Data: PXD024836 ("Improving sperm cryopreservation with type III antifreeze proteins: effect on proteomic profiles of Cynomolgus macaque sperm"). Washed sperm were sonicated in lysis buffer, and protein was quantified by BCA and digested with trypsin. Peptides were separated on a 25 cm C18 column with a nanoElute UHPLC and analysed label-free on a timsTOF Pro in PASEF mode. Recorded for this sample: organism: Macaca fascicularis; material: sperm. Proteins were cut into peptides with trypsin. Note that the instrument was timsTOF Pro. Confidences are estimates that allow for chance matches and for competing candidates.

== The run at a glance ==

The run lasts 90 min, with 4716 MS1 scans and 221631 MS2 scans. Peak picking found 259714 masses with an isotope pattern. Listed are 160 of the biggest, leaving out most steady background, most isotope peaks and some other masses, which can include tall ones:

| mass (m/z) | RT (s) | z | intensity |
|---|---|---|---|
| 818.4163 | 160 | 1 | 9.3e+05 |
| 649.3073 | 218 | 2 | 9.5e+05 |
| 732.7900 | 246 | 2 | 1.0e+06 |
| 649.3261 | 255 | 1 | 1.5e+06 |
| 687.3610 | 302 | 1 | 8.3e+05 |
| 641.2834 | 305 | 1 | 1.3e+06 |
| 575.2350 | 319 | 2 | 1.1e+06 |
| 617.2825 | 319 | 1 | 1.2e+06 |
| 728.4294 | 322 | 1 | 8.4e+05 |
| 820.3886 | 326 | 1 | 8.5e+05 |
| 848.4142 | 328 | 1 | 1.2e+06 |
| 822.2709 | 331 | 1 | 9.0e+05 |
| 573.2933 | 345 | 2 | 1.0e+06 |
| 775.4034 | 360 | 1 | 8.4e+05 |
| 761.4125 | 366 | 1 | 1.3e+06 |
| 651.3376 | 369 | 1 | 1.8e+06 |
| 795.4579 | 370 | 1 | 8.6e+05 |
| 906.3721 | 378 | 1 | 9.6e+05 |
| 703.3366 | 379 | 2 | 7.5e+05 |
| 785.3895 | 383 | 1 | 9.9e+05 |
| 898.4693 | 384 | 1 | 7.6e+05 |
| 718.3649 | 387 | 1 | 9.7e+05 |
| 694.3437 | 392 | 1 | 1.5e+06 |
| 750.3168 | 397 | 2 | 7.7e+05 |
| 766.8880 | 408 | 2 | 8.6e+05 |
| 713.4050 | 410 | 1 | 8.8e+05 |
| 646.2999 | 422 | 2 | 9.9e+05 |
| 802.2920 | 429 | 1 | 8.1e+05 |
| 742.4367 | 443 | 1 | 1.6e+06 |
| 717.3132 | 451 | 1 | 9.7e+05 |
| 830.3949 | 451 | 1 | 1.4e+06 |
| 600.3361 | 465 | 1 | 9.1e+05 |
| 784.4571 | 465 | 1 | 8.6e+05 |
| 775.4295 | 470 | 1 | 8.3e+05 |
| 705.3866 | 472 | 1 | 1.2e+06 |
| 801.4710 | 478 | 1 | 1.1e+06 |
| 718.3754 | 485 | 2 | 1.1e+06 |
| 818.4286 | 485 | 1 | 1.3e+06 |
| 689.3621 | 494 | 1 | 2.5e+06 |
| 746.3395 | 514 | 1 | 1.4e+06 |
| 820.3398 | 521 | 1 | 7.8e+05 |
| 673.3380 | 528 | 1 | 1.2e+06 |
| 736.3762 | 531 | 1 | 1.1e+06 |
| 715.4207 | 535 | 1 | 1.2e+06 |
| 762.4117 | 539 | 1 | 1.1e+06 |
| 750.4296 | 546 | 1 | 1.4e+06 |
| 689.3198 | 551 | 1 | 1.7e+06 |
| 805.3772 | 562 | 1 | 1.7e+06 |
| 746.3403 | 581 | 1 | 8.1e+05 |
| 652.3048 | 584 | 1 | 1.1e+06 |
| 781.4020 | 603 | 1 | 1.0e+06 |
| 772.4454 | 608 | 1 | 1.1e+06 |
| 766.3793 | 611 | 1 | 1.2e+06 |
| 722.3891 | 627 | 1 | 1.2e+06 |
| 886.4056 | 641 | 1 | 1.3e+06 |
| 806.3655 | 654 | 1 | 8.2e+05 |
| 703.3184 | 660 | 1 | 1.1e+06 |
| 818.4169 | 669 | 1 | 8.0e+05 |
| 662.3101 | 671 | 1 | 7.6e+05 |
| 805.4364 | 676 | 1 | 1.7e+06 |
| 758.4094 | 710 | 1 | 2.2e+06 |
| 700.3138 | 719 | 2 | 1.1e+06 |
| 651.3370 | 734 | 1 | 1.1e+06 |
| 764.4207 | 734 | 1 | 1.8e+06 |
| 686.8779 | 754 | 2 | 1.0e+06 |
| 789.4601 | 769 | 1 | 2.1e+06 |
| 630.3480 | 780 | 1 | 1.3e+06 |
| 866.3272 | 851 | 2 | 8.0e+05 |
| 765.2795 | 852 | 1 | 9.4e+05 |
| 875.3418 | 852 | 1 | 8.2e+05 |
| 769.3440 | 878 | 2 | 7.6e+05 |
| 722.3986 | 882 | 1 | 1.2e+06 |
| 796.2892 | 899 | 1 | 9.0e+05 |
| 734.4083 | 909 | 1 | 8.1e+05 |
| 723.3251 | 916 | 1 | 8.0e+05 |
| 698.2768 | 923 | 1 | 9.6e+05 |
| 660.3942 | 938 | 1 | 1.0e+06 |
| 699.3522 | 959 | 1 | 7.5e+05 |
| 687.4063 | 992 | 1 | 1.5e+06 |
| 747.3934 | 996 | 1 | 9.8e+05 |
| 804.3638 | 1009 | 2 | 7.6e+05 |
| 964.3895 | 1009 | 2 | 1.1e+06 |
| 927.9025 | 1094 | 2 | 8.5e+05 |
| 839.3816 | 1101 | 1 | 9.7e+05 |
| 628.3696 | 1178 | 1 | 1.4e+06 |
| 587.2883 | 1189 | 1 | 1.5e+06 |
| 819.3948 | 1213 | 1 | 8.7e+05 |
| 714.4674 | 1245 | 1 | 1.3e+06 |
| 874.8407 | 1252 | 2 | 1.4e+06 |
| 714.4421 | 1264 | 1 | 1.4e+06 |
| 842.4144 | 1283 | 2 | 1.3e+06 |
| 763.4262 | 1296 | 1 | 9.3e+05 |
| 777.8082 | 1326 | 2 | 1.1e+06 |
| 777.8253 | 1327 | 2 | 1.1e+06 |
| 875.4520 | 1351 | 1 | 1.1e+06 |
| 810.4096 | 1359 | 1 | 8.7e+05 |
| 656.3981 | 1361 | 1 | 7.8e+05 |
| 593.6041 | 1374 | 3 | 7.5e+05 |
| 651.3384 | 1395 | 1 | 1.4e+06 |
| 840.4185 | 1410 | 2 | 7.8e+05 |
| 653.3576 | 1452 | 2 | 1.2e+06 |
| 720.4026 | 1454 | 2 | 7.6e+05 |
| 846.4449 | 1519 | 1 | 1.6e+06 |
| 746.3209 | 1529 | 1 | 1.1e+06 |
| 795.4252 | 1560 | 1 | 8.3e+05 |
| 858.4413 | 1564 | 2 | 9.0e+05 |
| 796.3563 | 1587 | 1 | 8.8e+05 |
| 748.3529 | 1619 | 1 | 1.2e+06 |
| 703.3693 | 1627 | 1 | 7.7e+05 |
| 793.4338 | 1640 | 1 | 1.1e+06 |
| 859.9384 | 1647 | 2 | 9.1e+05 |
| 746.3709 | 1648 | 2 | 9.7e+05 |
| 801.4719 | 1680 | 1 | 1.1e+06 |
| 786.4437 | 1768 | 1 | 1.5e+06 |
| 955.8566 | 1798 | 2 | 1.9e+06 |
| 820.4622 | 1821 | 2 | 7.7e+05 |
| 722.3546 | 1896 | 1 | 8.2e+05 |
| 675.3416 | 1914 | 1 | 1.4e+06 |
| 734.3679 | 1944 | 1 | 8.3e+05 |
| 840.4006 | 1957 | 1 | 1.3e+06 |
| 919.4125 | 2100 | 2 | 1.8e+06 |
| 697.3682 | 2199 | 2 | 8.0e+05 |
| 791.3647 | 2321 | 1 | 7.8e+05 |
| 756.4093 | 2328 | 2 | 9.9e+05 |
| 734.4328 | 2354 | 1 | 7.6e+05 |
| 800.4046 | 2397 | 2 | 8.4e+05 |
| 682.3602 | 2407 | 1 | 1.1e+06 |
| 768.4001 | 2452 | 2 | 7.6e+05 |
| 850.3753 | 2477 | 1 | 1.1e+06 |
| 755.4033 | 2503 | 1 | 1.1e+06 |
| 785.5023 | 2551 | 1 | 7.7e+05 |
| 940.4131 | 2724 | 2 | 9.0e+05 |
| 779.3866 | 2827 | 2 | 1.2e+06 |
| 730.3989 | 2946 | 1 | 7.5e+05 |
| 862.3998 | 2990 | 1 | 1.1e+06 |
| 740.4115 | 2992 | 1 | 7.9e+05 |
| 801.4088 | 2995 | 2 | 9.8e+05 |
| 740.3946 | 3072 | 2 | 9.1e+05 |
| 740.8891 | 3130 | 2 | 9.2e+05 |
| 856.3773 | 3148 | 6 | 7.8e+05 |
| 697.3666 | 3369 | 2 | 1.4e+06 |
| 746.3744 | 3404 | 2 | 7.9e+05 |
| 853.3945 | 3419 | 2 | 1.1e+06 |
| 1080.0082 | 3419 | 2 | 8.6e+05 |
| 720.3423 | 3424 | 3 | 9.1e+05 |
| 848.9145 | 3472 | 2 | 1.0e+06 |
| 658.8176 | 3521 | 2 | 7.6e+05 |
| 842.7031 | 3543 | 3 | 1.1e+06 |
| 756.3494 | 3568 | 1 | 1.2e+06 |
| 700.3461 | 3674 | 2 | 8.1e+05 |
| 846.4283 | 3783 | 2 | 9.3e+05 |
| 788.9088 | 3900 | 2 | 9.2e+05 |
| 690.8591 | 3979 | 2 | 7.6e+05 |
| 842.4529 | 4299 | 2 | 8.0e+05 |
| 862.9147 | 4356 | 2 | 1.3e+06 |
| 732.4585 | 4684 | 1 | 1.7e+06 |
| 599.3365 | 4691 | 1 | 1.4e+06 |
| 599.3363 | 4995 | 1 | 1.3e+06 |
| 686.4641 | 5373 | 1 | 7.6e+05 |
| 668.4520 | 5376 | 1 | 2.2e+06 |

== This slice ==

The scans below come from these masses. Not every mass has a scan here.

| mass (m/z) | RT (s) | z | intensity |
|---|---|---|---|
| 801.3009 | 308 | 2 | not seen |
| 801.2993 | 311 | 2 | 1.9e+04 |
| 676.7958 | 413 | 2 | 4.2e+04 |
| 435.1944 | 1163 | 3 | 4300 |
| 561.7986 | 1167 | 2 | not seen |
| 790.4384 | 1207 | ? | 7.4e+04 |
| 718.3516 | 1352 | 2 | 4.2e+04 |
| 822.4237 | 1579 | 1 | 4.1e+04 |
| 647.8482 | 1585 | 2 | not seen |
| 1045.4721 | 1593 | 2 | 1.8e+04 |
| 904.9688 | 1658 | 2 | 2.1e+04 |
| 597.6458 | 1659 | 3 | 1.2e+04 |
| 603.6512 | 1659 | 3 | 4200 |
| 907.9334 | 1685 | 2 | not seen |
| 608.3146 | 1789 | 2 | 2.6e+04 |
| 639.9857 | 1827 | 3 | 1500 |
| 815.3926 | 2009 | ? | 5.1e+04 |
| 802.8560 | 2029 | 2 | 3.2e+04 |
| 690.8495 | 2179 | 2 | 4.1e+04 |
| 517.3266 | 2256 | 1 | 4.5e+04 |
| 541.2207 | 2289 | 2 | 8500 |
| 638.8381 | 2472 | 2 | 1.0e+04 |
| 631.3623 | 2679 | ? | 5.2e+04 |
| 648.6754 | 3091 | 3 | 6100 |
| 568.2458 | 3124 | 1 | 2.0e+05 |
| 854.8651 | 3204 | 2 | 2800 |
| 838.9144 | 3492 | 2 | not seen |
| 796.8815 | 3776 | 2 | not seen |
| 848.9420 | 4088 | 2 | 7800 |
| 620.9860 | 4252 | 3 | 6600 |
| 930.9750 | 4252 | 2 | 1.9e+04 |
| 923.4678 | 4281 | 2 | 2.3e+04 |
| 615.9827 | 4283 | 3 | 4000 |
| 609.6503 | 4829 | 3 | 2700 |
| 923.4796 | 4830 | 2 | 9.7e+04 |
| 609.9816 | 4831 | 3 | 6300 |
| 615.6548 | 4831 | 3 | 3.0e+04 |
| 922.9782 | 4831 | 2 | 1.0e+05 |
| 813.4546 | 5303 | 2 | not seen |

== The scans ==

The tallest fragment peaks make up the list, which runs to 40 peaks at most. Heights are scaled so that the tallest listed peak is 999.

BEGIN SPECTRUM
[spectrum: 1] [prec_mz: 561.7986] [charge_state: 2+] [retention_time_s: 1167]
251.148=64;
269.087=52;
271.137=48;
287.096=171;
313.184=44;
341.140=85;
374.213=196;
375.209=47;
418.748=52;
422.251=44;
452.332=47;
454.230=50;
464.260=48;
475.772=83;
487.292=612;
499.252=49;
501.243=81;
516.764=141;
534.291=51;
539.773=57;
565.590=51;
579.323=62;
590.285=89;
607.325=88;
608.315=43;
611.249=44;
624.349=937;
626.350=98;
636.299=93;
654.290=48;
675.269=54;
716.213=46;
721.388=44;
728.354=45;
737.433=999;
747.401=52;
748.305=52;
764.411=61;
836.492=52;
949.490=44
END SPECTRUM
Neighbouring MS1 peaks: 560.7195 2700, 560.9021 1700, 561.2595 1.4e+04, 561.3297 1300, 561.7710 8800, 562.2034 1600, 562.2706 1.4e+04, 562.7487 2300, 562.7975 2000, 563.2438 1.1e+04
Shortlist: {"GDNVLHLAQR": "very high"}
Marked peaks:
251.148	internal-LH
269.087	b3-H2O
287.096	b3
313.184	internal-LAQ
374.213	y3
418.748	y7(2+)
475.772	y8(2+)
487.292	y4
499.252	b5
607.325	y5-NH3
624.349	y5
636.299	b6
737.433	y6
836.492	y7

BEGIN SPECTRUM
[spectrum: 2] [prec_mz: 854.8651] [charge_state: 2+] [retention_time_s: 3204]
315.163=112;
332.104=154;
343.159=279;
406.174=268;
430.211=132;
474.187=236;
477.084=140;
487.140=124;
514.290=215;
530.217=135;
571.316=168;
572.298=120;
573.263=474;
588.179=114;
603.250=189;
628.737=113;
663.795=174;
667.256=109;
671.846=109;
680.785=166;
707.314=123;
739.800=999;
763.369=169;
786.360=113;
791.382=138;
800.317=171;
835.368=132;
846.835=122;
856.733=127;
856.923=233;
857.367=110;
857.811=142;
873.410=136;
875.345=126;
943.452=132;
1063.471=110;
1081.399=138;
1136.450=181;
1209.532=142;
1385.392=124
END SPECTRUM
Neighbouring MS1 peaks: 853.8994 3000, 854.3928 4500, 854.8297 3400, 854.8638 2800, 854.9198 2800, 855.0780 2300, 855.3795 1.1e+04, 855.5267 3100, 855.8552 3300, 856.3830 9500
Shortlist: {"NVEMVEGDQGLMC[Carbamidomethyl]IN": "moderate"}
Marked peaks:
315.163	a3
343.159	b3
406.174	y3
474.187	b4
573.263	b5
707.314	y6
835.368	y7
1136.450	y10

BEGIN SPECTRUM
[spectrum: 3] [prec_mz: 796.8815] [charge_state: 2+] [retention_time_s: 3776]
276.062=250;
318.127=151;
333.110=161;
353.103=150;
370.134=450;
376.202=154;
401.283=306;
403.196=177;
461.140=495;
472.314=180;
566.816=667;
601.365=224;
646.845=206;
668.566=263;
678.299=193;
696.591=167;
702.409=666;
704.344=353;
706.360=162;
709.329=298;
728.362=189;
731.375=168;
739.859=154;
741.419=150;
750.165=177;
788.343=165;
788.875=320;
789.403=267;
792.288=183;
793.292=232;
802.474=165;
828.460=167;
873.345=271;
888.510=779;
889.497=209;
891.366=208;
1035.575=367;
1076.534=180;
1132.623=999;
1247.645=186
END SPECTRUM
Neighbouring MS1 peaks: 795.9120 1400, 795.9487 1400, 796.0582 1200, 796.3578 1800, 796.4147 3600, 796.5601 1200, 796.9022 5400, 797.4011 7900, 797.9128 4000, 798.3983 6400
Shortlist: {"ANC[Carbamidomethyl]DPFSVTEALIR": "very high"}
Marked peaks:
276.062	internal-C[Carbamidomethyl]D
401.283	y3
461.140	b4
472.314	y4
566.816	y10(2+)
601.365	y5
702.409	y6
704.344	y12(2+)
792.288	b7
873.345	b8-H2O
888.510	y8
891.366	b8
1035.575	y9
1132.623	y10
1247.645	y11

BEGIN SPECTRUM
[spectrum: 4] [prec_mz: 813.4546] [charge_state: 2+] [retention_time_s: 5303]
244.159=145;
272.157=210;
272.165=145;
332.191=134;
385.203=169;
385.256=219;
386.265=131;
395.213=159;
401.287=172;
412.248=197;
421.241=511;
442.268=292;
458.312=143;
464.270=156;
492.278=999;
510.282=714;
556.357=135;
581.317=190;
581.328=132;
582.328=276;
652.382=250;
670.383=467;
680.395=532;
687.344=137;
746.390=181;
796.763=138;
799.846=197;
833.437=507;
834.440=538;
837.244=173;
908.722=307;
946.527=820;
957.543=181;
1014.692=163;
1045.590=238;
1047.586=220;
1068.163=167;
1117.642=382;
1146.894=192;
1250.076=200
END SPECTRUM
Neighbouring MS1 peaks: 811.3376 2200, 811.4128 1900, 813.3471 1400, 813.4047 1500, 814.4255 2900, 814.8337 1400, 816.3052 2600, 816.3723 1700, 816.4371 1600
Shortlist: {"[Gln->pyro-Glu]-QILTAAVLYDIGLPR": "high"}
Marked peaks:
272.165	y2
385.256	y3
421.241	b4-H2O
442.268	y4
492.278	b5-H2O
510.282	b5
581.328	b6
652.382	y6-H2O
670.383	y6
680.395	b7
833.437	y7
834.440	y7+i
946.527	y8
1045.590	y9

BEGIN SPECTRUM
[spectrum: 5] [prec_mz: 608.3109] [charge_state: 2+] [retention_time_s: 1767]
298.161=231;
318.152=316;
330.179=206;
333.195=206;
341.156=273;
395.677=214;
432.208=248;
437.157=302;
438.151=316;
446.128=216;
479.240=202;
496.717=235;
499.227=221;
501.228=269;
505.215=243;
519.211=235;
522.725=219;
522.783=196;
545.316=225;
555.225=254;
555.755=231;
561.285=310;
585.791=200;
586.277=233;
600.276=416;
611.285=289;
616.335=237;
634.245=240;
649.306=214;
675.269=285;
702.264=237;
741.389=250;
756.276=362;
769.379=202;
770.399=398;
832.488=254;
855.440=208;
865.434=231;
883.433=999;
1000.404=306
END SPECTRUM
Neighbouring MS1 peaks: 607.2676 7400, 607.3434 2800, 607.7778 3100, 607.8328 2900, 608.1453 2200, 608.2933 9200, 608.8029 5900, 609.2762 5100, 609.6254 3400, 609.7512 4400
Shortlist: {"RWEPSLNWK": "low"}
Marked peaks:
333.195	y2
855.440	y7-H2O
865.434	b7-H2O
883.433	b7

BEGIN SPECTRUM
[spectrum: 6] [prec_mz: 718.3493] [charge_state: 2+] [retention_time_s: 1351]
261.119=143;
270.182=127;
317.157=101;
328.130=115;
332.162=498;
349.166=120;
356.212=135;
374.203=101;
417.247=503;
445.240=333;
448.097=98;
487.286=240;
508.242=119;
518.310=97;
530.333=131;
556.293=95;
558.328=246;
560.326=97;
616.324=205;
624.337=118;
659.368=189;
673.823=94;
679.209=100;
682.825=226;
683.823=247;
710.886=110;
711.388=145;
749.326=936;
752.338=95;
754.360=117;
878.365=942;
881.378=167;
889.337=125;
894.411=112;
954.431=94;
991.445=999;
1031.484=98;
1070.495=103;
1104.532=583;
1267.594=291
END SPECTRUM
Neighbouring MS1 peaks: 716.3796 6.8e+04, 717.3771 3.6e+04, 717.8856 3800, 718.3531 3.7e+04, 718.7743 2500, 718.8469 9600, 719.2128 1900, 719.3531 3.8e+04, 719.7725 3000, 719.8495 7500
Shortlist: {"APYLLESQEEEK": "high"}
Marked peaks:
261.119	internal-PY
356.212	internal-LLE
374.203	internal-PYL
417.247	a4
445.240	b4
487.286	internal-PYLL
530.333	a5
558.328	b5
673.823	y11-H2O(2+)
682.825	y11(2+)
749.326	y6
878.365	y7
991.445	y8
1104.532	y9
1267.594	y10

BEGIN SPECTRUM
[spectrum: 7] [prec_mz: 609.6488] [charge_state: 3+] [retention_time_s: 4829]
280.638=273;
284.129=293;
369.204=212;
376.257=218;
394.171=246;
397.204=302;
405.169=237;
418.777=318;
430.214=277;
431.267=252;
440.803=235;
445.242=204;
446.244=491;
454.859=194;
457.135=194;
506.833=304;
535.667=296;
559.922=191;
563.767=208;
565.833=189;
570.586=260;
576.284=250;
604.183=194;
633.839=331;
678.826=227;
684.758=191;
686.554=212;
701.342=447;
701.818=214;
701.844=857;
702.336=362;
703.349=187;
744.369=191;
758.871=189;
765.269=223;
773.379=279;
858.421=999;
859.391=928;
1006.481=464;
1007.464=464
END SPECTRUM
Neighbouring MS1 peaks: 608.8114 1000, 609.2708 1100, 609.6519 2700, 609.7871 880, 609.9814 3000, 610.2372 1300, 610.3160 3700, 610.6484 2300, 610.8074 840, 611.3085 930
Shortlist: {"VVNLPADLFNS[Dehydrated]VMNVGR": "low"}
Marked peaks:
576.284	y5
701.342	y13(2+)
744.369	y7
858.421	y8

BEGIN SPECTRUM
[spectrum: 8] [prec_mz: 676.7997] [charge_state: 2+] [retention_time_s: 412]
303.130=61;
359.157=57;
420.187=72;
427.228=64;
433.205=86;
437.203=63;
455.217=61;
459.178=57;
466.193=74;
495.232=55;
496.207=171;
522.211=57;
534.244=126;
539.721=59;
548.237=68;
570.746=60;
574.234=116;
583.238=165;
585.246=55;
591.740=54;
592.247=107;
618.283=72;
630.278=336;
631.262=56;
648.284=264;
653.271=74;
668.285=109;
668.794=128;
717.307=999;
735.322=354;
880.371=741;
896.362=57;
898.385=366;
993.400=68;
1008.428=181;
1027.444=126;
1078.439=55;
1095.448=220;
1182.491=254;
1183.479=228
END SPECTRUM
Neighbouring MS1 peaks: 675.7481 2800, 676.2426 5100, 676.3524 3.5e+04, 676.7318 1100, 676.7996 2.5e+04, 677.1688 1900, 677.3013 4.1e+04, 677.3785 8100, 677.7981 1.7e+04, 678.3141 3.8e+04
Shortlist: {"GISSQYS[Dehydrated]NTEER": "low", "GISS[Dehydrated]QYSNTEER": "very low"}
The fragments leave the site open.
Marked peaks, taking the likeliest candidate:
359.157	y6(2+)
433.205	y3
455.217	b5-H2O
496.207	y8-NH3(2+)
534.244	y4
539.721	y9-NH3(2+)
548.237	y9(2+)
583.238	y10-NH3(2+)
591.740	y10(2+)
618.283	b6-H2O
630.278	y5-H2O
631.262	y5-NH3
648.284	y5
668.285	precursor-NH3(2+)
717.307	y6
880.371	y7
1008.428	y8
1078.439	y9-NH3
1095.448	y9
1182.491	y10

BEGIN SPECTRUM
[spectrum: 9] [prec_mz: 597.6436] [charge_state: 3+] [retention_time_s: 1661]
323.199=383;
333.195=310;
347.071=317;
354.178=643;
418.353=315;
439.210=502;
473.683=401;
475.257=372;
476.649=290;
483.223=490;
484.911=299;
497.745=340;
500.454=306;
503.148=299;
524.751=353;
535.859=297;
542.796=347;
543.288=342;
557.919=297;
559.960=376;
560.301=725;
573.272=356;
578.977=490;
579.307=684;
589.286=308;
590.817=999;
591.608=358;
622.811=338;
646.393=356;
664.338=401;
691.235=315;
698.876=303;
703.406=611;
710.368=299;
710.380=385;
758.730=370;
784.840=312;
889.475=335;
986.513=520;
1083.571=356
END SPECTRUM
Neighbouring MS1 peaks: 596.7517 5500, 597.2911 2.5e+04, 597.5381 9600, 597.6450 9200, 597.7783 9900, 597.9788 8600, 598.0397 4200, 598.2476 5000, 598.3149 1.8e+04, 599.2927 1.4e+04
Shortlist: {"GGGTVE[Dehydrated]KPPPGEGVTLWK": "moderate", "GGGT[Dehydrated]VEKPPPGEGVTLWK": "very low"}
The fragments leave the site open.
Marked peaks, taking the likeliest candidate:
333.195	y2
354.178	b5-H2O
483.223	b6
573.272	b13(2+)
590.817	y11(2+)
622.811	b14(2+)
646.393	y5
664.338	b15-H2O(2+)
703.406	y6
710.380	y13(2+)
889.475	y8
986.513	y9
1083.571	y10

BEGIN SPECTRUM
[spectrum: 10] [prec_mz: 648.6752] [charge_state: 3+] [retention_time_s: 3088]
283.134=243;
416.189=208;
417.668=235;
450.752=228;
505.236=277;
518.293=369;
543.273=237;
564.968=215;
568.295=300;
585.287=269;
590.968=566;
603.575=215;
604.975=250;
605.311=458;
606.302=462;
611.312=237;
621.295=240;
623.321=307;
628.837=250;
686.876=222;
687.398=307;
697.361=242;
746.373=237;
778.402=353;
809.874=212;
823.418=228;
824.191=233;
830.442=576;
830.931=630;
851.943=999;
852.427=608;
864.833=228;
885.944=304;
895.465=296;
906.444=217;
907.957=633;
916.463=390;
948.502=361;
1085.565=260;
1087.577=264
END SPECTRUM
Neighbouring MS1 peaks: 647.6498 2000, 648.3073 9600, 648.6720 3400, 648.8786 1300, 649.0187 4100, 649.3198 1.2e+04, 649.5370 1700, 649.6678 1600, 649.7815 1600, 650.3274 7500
Shortlist: {"IQFGEK[Carbamyl]IHNFGLIQEK": "very low"}
Marked peaks:
568.295	y14(3+)
687.398	y6
746.373	b6
778.402	y13(2+)
851.943	y14(2+)
948.502	y8
1085.565	y9

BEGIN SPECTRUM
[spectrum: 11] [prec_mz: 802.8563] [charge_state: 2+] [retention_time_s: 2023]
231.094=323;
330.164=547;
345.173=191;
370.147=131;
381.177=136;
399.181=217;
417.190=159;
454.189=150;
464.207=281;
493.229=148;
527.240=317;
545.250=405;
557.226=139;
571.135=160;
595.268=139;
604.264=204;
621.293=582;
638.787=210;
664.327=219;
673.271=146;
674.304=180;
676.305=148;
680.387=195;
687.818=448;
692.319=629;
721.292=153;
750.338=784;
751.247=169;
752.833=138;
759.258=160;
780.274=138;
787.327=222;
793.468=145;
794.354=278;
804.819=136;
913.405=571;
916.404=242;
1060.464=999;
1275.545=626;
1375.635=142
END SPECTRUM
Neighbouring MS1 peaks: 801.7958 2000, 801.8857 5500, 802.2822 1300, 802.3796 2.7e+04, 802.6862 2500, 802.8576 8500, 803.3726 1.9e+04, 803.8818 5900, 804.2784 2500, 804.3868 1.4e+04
Shortlist: {"TEVSQFYEQMQSK": "very high"}
Marked peaks:
231.094	b2
330.164	b3
345.173	y3-NH3
399.181	b4-H2O
417.190	b4
493.229	y4
527.240	b5-H2O
545.250	b5
604.264	y5-NH3
621.293	y5
664.327	a6
674.304	b6-H2O
687.818	y11(2+)
692.319	b6
750.338	y6
794.354	precursor-NH3(2+)
913.405	y7
1060.464	y8
1275.545	y10

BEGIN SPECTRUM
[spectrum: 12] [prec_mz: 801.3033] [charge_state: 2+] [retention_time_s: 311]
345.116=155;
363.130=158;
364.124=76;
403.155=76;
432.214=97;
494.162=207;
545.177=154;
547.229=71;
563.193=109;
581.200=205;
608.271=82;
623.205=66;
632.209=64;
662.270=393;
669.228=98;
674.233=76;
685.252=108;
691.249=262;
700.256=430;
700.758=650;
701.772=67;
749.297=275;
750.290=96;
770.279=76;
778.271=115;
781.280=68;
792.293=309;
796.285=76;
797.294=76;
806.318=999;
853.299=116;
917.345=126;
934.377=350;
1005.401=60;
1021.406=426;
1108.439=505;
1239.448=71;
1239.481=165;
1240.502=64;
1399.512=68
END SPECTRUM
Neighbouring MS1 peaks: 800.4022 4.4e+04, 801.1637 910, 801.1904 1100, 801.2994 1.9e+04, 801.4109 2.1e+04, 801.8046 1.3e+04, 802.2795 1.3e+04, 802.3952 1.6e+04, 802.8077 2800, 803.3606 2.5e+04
Shortlist: {"TTC[Carbamidomethyl]MSSQGSDDEQR": "very high"}
Marked peaks:
345.116	b3-H2O
363.130	b3
432.214	y3
494.162	b4
563.193	b5-H2O
581.200	b5
662.270	y5
691.249	y12-H2O(2+)
700.256	y12(2+)
700.758	y12(2+)+i
749.297	y6
778.271	b7-H2O
792.293	precursor-H2O(2+)
796.285	b7
797.294	b7+i
806.318	y7
853.299	b8
917.345	y8-NH3
934.377	y8
1021.406	y9
1108.439	y10
1239.481	y11
1399.512	y12

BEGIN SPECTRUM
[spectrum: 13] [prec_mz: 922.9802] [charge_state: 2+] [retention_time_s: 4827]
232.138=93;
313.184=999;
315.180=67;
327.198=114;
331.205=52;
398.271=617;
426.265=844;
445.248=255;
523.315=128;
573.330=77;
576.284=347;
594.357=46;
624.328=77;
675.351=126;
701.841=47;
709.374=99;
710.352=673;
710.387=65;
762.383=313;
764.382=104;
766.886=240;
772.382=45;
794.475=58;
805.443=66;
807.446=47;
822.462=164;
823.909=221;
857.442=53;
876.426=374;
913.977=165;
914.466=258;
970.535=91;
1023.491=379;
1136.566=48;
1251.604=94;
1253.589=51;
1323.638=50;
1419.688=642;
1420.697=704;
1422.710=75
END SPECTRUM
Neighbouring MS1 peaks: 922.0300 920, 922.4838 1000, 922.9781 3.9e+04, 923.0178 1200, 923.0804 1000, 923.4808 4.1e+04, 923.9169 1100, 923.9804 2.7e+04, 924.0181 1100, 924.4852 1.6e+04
Shortlist: {"VVNLPADLFNSVMNVGR": "very high"}
Marked peaks:
232.138	y2
313.184	b3
327.198	internal-VNL
331.205	y3
398.271	a4
426.265	b4
445.248	y4
523.315	b5
576.284	y5
594.357	b6
675.351	y6
701.841	y13-NH3(2+)
709.374	b7
710.352	y13(2+)
762.383	y7
766.886	y14(2+)
805.443	b8-NH3
822.462	b8
823.909	y15(2+)
876.426	y8
913.977	precursor-H2O(2+)
914.466	precursor-NH3(2+)
1023.491	y9
1136.566	y10
1251.604	y11
1419.688	y13
1420.697	y13+i

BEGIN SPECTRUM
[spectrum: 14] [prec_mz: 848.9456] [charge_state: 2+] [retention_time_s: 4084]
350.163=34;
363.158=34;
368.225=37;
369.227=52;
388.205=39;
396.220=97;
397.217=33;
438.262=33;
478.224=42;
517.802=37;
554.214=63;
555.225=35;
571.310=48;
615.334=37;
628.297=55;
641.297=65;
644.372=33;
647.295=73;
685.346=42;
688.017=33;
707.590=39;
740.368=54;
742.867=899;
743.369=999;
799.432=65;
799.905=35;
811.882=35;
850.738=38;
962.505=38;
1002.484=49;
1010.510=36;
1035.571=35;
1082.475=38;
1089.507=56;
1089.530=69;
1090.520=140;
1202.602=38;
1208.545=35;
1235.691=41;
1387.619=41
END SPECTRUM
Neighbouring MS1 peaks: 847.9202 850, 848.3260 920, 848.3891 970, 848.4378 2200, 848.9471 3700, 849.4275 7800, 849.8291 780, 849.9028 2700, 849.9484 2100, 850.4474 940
Shortlist: {"VLPAGGISYVVYEAMK": "very high"}
Marked peaks:
396.220	internal-PAGGI
478.224	y4
641.297	y5
685.346	y13-H2O(2+)
740.368	y6
742.867	y14(2+)
743.369	y14(2+)+i
799.432	y15(2+)
1002.484	y8
1089.530	y9
1202.602	y10

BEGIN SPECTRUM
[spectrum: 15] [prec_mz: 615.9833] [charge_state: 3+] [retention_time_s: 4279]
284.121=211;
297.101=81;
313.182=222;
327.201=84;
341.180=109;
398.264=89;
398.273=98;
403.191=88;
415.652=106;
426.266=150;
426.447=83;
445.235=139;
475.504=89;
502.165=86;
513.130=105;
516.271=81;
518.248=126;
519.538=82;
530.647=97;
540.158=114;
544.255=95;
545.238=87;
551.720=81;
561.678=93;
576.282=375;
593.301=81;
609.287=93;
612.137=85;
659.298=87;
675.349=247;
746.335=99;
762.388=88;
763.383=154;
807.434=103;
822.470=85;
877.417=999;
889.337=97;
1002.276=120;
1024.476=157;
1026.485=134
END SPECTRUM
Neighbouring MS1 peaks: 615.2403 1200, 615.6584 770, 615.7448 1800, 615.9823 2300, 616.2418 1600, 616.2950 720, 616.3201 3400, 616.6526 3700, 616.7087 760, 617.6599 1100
Against scan 13, the neutral mass is about 0.98 Da heavier. Shared peaks include scan 13's b3, b4, b8, y5, y6 and y7. Moved by the same mass: scan 13's y8 to 877.417, y9 to 1024.476.
Shortlist: {"VVNLPADLFN[Deamidated]SVMNVGR": "high"}
Marked peaks:
284.121	internal-PAD
313.182	b3
327.201	internal-VNL
398.273	a4
426.266	b4
576.282	y5
659.298	internal-PADLFN[Deamidated]
675.349	y6
762.388	y7
822.470	b8
877.417	y8
1024.476	y9

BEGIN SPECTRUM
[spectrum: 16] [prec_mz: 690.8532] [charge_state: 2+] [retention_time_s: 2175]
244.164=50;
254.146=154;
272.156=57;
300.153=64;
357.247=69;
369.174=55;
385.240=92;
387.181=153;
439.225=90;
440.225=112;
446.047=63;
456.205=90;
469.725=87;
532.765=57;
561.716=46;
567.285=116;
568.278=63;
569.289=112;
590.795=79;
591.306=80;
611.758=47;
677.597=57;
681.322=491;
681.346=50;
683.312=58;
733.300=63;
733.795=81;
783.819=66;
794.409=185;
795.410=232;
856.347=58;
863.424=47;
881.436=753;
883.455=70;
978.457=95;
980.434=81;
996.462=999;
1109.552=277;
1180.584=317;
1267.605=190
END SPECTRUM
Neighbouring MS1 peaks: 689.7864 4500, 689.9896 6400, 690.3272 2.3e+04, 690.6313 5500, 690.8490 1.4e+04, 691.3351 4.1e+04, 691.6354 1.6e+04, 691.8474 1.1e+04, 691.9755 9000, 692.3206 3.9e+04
Shortlist: {"ISAIDSLNQYTR": "very high"}
Marked peaks:
244.164	a3
254.146	b3-H2O
272.156	b3
300.153	internal-AID
357.247	a4
385.240	b4
387.181	internal-SAID
439.225	y3
567.285	y4
569.289	b6-H2O
590.795	y10(2+)
681.322	y5
794.409	y6
863.424	y7-H2O
881.436	y7
978.457	y8-H2O
996.462	y8
1109.552	y9
1180.584	y10
1267.605	y11

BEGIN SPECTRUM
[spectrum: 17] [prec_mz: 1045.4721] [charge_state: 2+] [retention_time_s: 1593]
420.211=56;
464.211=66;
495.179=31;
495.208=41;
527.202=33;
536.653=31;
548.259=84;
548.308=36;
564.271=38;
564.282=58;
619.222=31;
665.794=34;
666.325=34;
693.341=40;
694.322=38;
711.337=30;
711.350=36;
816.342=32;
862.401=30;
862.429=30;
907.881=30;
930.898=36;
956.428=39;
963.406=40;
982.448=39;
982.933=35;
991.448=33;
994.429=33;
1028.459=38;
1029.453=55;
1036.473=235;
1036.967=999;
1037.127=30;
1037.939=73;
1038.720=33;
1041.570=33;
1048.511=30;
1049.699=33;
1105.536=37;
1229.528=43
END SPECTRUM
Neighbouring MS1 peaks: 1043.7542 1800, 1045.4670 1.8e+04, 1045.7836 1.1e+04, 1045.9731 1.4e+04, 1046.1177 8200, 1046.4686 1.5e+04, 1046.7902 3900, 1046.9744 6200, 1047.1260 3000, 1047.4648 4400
Shortlist: {"QHVAQFC[Carbamidomethyl]DIEENATNVSK": "low"}
Marked peaks:
548.308	y5
564.282	b5
693.341	b6-H2O
694.322	b6-NH3
711.350	b6
862.429	y8
1036.473	precursor-H2O(2+)
1036.967	precursor-NH3(2+)

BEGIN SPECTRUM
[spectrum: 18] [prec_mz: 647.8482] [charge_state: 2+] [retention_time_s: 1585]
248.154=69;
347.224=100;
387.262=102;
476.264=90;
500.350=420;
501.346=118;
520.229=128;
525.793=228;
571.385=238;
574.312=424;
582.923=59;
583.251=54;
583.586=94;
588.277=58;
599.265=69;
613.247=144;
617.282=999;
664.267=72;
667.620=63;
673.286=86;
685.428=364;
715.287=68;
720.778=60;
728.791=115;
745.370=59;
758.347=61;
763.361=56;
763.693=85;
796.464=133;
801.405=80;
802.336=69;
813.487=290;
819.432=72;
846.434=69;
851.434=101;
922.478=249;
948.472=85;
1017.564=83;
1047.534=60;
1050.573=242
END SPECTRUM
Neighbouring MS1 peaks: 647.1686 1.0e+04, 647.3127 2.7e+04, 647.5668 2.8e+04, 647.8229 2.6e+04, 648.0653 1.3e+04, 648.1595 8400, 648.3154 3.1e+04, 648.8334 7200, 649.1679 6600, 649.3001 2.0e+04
Shortlist: {"FPKAEFVEVTK": "very high"}
Marked peaks:
248.154	y2
347.224	y3
476.264	y4
525.793	y9(2+)
574.312	y10(2+)
801.405	b7-H2O
819.432	b7
851.434	y7
922.478	y8
948.472	b8
1047.534	b9
1050.573	y9

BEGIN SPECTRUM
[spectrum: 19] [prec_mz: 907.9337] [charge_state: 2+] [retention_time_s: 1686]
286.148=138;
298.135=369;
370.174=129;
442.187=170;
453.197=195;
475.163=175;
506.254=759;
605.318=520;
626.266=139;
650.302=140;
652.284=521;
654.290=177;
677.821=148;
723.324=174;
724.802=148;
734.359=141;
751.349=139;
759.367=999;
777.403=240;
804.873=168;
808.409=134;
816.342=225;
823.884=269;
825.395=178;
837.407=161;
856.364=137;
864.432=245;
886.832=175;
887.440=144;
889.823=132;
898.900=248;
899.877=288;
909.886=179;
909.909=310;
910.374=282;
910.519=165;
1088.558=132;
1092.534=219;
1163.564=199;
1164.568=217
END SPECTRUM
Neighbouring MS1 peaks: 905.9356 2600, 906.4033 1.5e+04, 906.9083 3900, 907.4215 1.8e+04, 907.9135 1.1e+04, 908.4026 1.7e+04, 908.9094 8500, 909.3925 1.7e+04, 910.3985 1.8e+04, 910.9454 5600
Shortlist: {"PAEPQEALDSTAVGGSASK": "high"}
Marked peaks:
298.135	b3
506.254	y6
605.318	y7
652.284	b6
723.324	b7
759.367	y16(2+)
777.403	y9
823.884	y17(2+)
864.432	y10
1092.534	y12
1163.564	y13
1164.568	y13+i

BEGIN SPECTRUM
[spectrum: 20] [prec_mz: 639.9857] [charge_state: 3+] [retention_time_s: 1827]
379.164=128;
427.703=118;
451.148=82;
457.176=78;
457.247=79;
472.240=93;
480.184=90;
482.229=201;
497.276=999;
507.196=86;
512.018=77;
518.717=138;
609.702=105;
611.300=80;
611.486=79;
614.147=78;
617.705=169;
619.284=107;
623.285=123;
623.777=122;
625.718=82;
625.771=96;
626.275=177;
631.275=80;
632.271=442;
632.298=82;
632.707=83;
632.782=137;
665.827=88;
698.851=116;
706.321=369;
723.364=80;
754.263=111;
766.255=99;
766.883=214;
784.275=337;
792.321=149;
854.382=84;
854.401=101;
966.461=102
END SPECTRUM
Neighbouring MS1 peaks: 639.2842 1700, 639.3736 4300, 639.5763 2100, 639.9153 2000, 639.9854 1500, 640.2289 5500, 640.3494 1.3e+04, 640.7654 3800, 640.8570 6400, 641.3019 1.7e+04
Shortlist: {"SVAQHSLTQLFSHSYGR": "high"}
Marked peaks:
482.229	y4
619.284	y5
706.321	y6
723.364	b7
766.883	y13(2+)
966.461	y8

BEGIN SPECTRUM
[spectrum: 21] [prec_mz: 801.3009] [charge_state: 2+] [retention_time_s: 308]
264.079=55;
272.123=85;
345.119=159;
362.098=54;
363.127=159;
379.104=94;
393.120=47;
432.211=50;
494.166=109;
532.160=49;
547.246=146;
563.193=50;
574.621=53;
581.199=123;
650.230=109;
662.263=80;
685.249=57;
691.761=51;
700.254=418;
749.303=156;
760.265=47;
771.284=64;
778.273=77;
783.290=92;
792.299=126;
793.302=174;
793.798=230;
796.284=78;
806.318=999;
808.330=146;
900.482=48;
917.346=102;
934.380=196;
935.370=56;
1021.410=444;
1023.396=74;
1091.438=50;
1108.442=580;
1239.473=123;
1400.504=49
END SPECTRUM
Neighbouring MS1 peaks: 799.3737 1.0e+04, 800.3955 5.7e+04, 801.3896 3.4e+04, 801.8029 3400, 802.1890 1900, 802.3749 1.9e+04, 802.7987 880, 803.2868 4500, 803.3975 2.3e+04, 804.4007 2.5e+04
The same precursor as scan 12 and at about the same time. Recurring here: that scan's y5, y6, y7, y8, y9, y10, y11 and y12(2+).
Shortlist: {"TTC[Carbamidomethyl]MSSQGSDDEQR": "very high"}
Marked peaks:
345.119	b3-H2O
363.127	b3
379.104	internal-C[Carbamidomethyl]MS
393.120	internal-TC[Carbamidomethyl]M
432.211	y3
494.166	b4
547.246	y4
563.193	b5-H2O
581.199	b5
650.230	b6-H2O
662.263	y5
700.254	y12(2+)
749.303	y6
778.273	b7-H2O
792.299	precursor-H2O(2+)
796.284	b7
806.318	y7
917.346	y8-NH3
934.380	y8
1021.410	y9
1108.442	y10
1239.473	y11

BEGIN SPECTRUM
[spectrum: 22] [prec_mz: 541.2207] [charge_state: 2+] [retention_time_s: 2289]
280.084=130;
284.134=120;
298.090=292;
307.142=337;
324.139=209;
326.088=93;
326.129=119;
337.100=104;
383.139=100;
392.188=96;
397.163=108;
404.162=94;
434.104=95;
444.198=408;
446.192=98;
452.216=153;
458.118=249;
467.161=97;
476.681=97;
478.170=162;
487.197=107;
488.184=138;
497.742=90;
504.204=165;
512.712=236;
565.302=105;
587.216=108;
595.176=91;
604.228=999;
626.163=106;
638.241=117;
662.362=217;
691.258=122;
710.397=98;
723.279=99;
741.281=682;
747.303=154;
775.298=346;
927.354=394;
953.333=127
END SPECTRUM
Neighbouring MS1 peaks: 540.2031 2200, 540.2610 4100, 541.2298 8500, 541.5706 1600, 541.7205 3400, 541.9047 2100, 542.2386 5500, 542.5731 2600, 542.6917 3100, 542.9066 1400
Shortlist: {"GPWHC[Carbamidomethyl]HC[Carbamidomethyl]K": "very high"}
Marked peaks:
284.134	internal-PW
307.142	y2
324.139	internal-WH
444.198	y3
458.118	internal-C[Carbamidomethyl]HC[Carbamidomethyl]
504.204	y7-NH3(2+)
512.712	y7(2+)
595.176	internal-HC[Carbamidomethyl]HC[Carbamidomethyl]
604.228	y4
638.241	b5
741.281	y5
747.303	a6
775.298	b6
927.354	y6

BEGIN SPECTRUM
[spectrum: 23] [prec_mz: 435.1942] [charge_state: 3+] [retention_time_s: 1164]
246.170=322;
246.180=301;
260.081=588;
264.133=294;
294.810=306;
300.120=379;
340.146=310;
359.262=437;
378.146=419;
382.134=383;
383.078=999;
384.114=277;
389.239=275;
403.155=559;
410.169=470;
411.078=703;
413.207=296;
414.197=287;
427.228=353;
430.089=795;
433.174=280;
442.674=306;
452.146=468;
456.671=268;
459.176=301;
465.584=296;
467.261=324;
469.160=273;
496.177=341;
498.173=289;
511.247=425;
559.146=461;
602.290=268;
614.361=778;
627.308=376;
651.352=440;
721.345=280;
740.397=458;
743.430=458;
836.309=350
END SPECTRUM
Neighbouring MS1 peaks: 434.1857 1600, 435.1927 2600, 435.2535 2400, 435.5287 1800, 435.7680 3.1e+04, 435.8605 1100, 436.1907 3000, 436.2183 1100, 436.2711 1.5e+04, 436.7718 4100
Shortlist: no reliable match

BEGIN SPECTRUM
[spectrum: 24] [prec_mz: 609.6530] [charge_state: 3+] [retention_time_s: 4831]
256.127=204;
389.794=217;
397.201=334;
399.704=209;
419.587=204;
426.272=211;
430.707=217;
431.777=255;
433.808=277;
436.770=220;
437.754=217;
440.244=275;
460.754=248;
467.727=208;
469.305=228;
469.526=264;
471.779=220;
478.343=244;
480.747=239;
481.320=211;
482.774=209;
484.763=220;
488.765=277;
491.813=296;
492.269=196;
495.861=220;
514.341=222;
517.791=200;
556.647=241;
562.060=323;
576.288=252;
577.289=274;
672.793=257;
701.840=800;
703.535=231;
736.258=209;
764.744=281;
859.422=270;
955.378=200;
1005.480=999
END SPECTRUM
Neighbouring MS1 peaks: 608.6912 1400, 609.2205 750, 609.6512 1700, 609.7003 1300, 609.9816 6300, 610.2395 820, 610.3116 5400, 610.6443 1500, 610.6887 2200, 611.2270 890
Shortlist: {"VVNLPADLFNS[Dehydrated]VMNVGR": "very low"}
Marked peaks:
426.272	b4
576.288	y5
1005.480	y9

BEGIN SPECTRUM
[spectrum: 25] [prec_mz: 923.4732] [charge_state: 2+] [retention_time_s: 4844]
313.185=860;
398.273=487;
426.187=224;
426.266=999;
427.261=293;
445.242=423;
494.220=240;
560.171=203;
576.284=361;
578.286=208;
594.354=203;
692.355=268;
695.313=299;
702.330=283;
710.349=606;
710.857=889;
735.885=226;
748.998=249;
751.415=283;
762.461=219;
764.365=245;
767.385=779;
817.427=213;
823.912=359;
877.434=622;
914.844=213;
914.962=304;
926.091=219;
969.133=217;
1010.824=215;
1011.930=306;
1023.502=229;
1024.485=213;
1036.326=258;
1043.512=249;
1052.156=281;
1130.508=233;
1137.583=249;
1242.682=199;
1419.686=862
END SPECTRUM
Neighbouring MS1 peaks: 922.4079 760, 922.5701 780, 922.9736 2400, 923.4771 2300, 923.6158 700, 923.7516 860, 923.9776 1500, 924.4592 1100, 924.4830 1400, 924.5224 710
Shortlist: {"VVNLPADLFNSVMNVGR picked at isotope +1": "very low", "VVNLPADLFN[Deamidated]SVMNVGR": "very low"}
Marked peaks, taking the likeliest candidate:
313.185	b3
398.273	a4
426.266	b4
445.242	y4
576.284	y5
594.354	b6
692.355	b7-NH3
710.349	y13(2+)
710.857	y13(2+)+i
823.912	y15(2+)
1023.502	y9
1419.686	y13

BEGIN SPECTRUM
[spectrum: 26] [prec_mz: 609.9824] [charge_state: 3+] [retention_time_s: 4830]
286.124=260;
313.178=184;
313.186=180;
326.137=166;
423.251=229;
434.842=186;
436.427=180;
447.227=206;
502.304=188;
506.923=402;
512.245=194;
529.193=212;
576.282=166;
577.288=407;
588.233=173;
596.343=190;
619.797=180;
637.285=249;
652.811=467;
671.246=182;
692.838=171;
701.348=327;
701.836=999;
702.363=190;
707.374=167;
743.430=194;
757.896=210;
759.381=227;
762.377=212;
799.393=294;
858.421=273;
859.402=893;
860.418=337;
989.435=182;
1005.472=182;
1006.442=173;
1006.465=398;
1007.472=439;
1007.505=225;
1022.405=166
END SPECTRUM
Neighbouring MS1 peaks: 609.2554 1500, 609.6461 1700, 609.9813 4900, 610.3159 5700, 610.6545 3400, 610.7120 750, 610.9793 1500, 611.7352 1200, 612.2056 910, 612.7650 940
Shortlist: {"VVNLPADLFN[Ammonia-loss]SVMNVGR": "low"}
Marked peaks:
313.186	b3
576.282	y5
692.838	y13-H2O(2+)
701.836	y13(2+)
762.377	y7
859.402	y8
989.435	y9-NH3
1006.465	y9
1007.472	y9+i

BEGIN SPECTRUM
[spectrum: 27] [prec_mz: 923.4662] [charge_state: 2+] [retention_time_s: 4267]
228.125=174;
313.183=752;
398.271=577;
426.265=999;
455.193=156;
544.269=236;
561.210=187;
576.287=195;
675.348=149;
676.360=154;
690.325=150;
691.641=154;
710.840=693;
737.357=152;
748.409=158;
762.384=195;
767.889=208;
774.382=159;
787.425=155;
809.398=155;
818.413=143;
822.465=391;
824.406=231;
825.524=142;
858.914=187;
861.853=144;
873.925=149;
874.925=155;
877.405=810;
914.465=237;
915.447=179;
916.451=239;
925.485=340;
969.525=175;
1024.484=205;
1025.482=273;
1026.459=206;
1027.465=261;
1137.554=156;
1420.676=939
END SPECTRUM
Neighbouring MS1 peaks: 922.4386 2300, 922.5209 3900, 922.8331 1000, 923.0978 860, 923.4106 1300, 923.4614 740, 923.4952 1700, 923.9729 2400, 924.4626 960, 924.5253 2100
The same neutral mass as scan 15, in a different charge state and at about the same time. Recurring here: that scan's b3, b4, b8, y5, y6, y7, y8 and y9.
Shortlist: {"VVNLPADLFN[Deamidated]SVMNVGR": "very high"}
Marked peaks:
313.183	b3
398.271	a4
426.265	b4
544.269	internal-PADLF
576.287	y5
675.348	y6
710.840	y13(2+)
762.384	y7
822.465	b8
824.406	y15(2+)
873.925	y16(2+)
877.405	y8
914.465	precursor-H2O(2+)
969.525	b9
1024.484	y9
1137.554	y10
1420.676	y13

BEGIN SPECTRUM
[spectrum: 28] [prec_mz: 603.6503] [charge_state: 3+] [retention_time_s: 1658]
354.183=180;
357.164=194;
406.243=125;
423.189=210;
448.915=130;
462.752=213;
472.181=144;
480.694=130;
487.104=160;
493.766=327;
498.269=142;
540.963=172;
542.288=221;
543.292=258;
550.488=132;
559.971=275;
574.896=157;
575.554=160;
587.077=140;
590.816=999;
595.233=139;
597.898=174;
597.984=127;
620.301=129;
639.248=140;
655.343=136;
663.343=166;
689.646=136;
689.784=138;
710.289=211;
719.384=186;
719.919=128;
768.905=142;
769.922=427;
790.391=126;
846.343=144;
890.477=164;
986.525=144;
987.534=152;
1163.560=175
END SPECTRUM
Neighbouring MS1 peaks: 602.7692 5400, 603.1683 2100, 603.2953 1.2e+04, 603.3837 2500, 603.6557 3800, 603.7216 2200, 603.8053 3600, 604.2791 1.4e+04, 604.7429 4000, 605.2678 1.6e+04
Shortlist: {"GGGTVEKPPPGEGVTLWK": "high"}
Marked peaks:
493.766	y9(2+)
542.288	y10(2+)
590.816	y11(2+)
597.984	precursor-NH3(3+)
719.384	y13(2+)
986.525	y9
987.534	y9+i
1163.560	b13

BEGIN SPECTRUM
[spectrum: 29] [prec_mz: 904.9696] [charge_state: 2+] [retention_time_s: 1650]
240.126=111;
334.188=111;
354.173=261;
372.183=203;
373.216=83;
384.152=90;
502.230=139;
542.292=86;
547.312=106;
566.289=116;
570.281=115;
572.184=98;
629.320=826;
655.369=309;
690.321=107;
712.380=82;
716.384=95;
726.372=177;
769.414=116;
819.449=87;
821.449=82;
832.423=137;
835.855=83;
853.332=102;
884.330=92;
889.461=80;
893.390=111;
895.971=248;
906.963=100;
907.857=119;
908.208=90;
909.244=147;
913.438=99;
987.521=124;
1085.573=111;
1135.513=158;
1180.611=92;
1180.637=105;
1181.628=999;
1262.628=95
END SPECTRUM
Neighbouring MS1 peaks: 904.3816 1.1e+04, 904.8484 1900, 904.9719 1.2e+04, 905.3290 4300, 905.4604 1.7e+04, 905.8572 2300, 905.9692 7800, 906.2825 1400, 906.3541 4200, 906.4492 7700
Shortlist: {"GGGTVEKPPPGEGVTLWK": "high"}
Marked peaks:
354.173	b5-H2O
372.183	b5
542.292	y10(2+)
547.312	y4
629.320	b7
726.372	b8
819.449	y15(2+)
889.461	y8
895.971	precursor-H2O(2+)
1180.637	y11
1262.628	b14

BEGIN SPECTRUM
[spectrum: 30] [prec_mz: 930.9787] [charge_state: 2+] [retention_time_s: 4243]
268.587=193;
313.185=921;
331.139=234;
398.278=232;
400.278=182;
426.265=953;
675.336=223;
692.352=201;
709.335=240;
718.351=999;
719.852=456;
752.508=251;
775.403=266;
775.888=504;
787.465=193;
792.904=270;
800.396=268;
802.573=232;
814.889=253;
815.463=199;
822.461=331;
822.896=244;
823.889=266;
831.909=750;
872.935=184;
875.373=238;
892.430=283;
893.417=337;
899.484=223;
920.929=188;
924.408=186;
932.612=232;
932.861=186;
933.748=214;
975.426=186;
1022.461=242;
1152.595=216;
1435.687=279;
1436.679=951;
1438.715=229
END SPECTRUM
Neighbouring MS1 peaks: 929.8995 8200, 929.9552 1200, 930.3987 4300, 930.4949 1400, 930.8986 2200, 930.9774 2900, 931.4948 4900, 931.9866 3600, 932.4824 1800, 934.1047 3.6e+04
Compared with scan 13, the neutral mass is about 16.00 Da heavier. Recurring here: scan 13's b3, b4 and b8. Shifted by that mass, divided by the ion's charge: scan 13's y8 to 892.430, y13 to 1435.687, y13(2+) to 718.351, y15(2+) to 831.909.
Shortlist: {"VVNLPADLFNSVM[Oxidation]NVGR": "high"}
Marked peaks:
313.185	b3
426.265	b4
692.352	b7-NH3
709.335	y13-H2O(2+)
718.351	y13(2+)
822.461	b8
822.896	y15-H2O(2+)
831.909	y15(2+)
872.935	y16-NH3(2+)
892.430	y8
1022.461	y9-NH3
1152.595	y10
1435.687	y13

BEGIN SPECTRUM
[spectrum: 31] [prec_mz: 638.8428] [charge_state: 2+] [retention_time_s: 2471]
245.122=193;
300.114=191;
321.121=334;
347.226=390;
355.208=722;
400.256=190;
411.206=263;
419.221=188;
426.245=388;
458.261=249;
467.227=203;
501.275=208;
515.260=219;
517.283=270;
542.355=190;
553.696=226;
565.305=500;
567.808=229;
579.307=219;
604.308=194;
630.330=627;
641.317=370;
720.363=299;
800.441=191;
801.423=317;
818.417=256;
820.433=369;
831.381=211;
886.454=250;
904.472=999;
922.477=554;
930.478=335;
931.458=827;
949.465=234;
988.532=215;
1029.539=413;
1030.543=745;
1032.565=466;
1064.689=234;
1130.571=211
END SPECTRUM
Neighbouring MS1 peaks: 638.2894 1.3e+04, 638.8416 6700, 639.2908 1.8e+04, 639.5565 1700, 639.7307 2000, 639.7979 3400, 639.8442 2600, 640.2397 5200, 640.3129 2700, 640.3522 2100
Relative to scan 18, the neutral mass is about 18.01 Da lighter. Shared peaks include scan 18's y3. Moved by the same mass: that scan's b8 to 930.478, b9 to 1029.539, y4 to 458.261, y8 to 904.472, y9 to 1032.565.
Shortlist: {"FPKAEFVE[Dehydrated]VTK": "moderate", "FPKAE[Dehydrated]FVEVTK": "very low"}
The fragments leave the site open.
Marked peaks, taking the likeliest candidate:
245.122	b2
347.226	y3
355.208	b3-H2O
426.245	b4-H2O
458.261	y4
515.260	b9(2+)
565.305	y10(2+)
630.330	precursor-NH3(2+)
720.363	b6
801.423	b7-H2O
886.454	y8-H2O
904.472	y8
930.478	b8
1029.539	b9
1032.565	y9
1130.571	b10

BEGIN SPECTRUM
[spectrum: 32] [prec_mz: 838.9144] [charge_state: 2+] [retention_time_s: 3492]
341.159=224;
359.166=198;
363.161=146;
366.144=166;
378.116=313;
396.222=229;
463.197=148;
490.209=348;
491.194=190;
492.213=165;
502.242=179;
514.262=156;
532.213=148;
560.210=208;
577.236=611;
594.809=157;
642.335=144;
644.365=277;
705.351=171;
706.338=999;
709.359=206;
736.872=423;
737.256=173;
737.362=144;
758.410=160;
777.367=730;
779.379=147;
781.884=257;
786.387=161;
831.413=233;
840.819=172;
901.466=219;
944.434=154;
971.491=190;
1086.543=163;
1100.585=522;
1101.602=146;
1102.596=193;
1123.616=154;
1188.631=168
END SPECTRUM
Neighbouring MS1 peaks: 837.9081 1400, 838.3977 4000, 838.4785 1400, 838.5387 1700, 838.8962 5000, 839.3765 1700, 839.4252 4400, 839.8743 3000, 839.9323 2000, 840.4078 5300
Shortlist: {"NPFMSPLLAPDSM[Oxidation]LK": "high"}
Marked peaks:
341.159	b3-H2O
359.166	b3
366.144	internal-FMS
463.197	internal-PFMS
490.209	b4
560.210	b5-NH3
577.236	b5
642.335	y6-CH4SO
706.338	y6
777.367	y7
781.884	y14(2+)
971.491	b9
1100.585	y10
1123.616	y11-CH4SO

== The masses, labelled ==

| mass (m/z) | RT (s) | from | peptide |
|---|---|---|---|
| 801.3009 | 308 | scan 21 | TTC[Carbamidomethyl]MSSQGSDDEQR |
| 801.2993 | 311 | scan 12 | TTC[Carbamidomethyl]MSSQGSDDEQR |
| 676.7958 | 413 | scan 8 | GISSQYS[Dehydrated]NTEER (uncertain) |
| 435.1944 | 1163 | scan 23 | unknown |
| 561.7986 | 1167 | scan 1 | GDNVLHLAQR |
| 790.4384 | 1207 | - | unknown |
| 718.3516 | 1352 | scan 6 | APYLLESQEEEK |
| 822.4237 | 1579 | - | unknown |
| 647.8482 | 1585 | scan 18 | FPKAEFVEVTK |
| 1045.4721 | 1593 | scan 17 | QHVAQFC[Carbamidomethyl]DIEENATNVSK (uncertain) |
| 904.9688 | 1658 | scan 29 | GGGTVEKPPPGEGVTLWK |
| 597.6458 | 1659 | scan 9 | GGGTVE[Dehydrated]KPPPGEGVTLWK (site uncertain) |
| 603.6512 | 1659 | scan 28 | GGGTVEKPPPGEGVTLWK |
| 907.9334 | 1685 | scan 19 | PAEPQEALDSTAVGGSASK |
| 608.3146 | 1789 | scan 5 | RWEPSLNWK (uncertain) |
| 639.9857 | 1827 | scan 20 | SVAQHSLTQLFSHSYGR |
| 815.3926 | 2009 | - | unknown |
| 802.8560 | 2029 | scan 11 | TEVSQFYEQMQSK |
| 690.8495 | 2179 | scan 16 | ISAIDSLNQYTR |
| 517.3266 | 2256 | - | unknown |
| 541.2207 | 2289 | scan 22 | GPWHC[Carbamidomethyl]HC[Carbamidomethyl]K |
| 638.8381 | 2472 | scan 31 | FPKAEFVE[Dehydrated]VTK (site uncertain) |
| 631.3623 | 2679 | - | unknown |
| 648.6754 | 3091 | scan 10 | IQFGEK[Carbamyl]IHNFGLIQEK (only a guess) |
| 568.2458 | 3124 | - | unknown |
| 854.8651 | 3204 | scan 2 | NVEMVEGDQGLMC[Carbamidomethyl]IN (uncertain) |
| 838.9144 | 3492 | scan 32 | NPFMSPLLAPDSM[Oxidation]LK |
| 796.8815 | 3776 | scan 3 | ANC[Carbamidomethyl]DPFSVTEALIR |
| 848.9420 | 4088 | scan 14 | VLPAGGISYVVYEAMK |
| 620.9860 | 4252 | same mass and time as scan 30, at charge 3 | VVNLPADLFNSVM[Oxidation]NVGR |
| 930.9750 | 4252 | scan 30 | VVNLPADLFNSVM[Oxidation]NVGR |
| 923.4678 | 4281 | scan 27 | VVNLPADLFN[Deamidated]SVMNVGR |
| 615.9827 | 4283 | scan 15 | VVNLPADLFN[Deamidated]SVMNVGR |
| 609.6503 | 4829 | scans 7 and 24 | VVNLPADLFNS[Dehydrated]VMNVGR (only a guess) |
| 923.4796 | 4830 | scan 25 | VVNLPADLFNSVMNVGR picked at isotope +1 (only a guess) |
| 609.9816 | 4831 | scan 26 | VVNLPADLFN[Ammonia-loss]SVMNVGR (only a guess) |
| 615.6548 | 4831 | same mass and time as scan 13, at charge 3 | VVNLPADLFNSVMNVGR |
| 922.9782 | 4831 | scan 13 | VVNLPADLFNSVMNVGR |
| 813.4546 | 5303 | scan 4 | [Gln->pyro-Glu]-QILTAAVLYDIGLPR |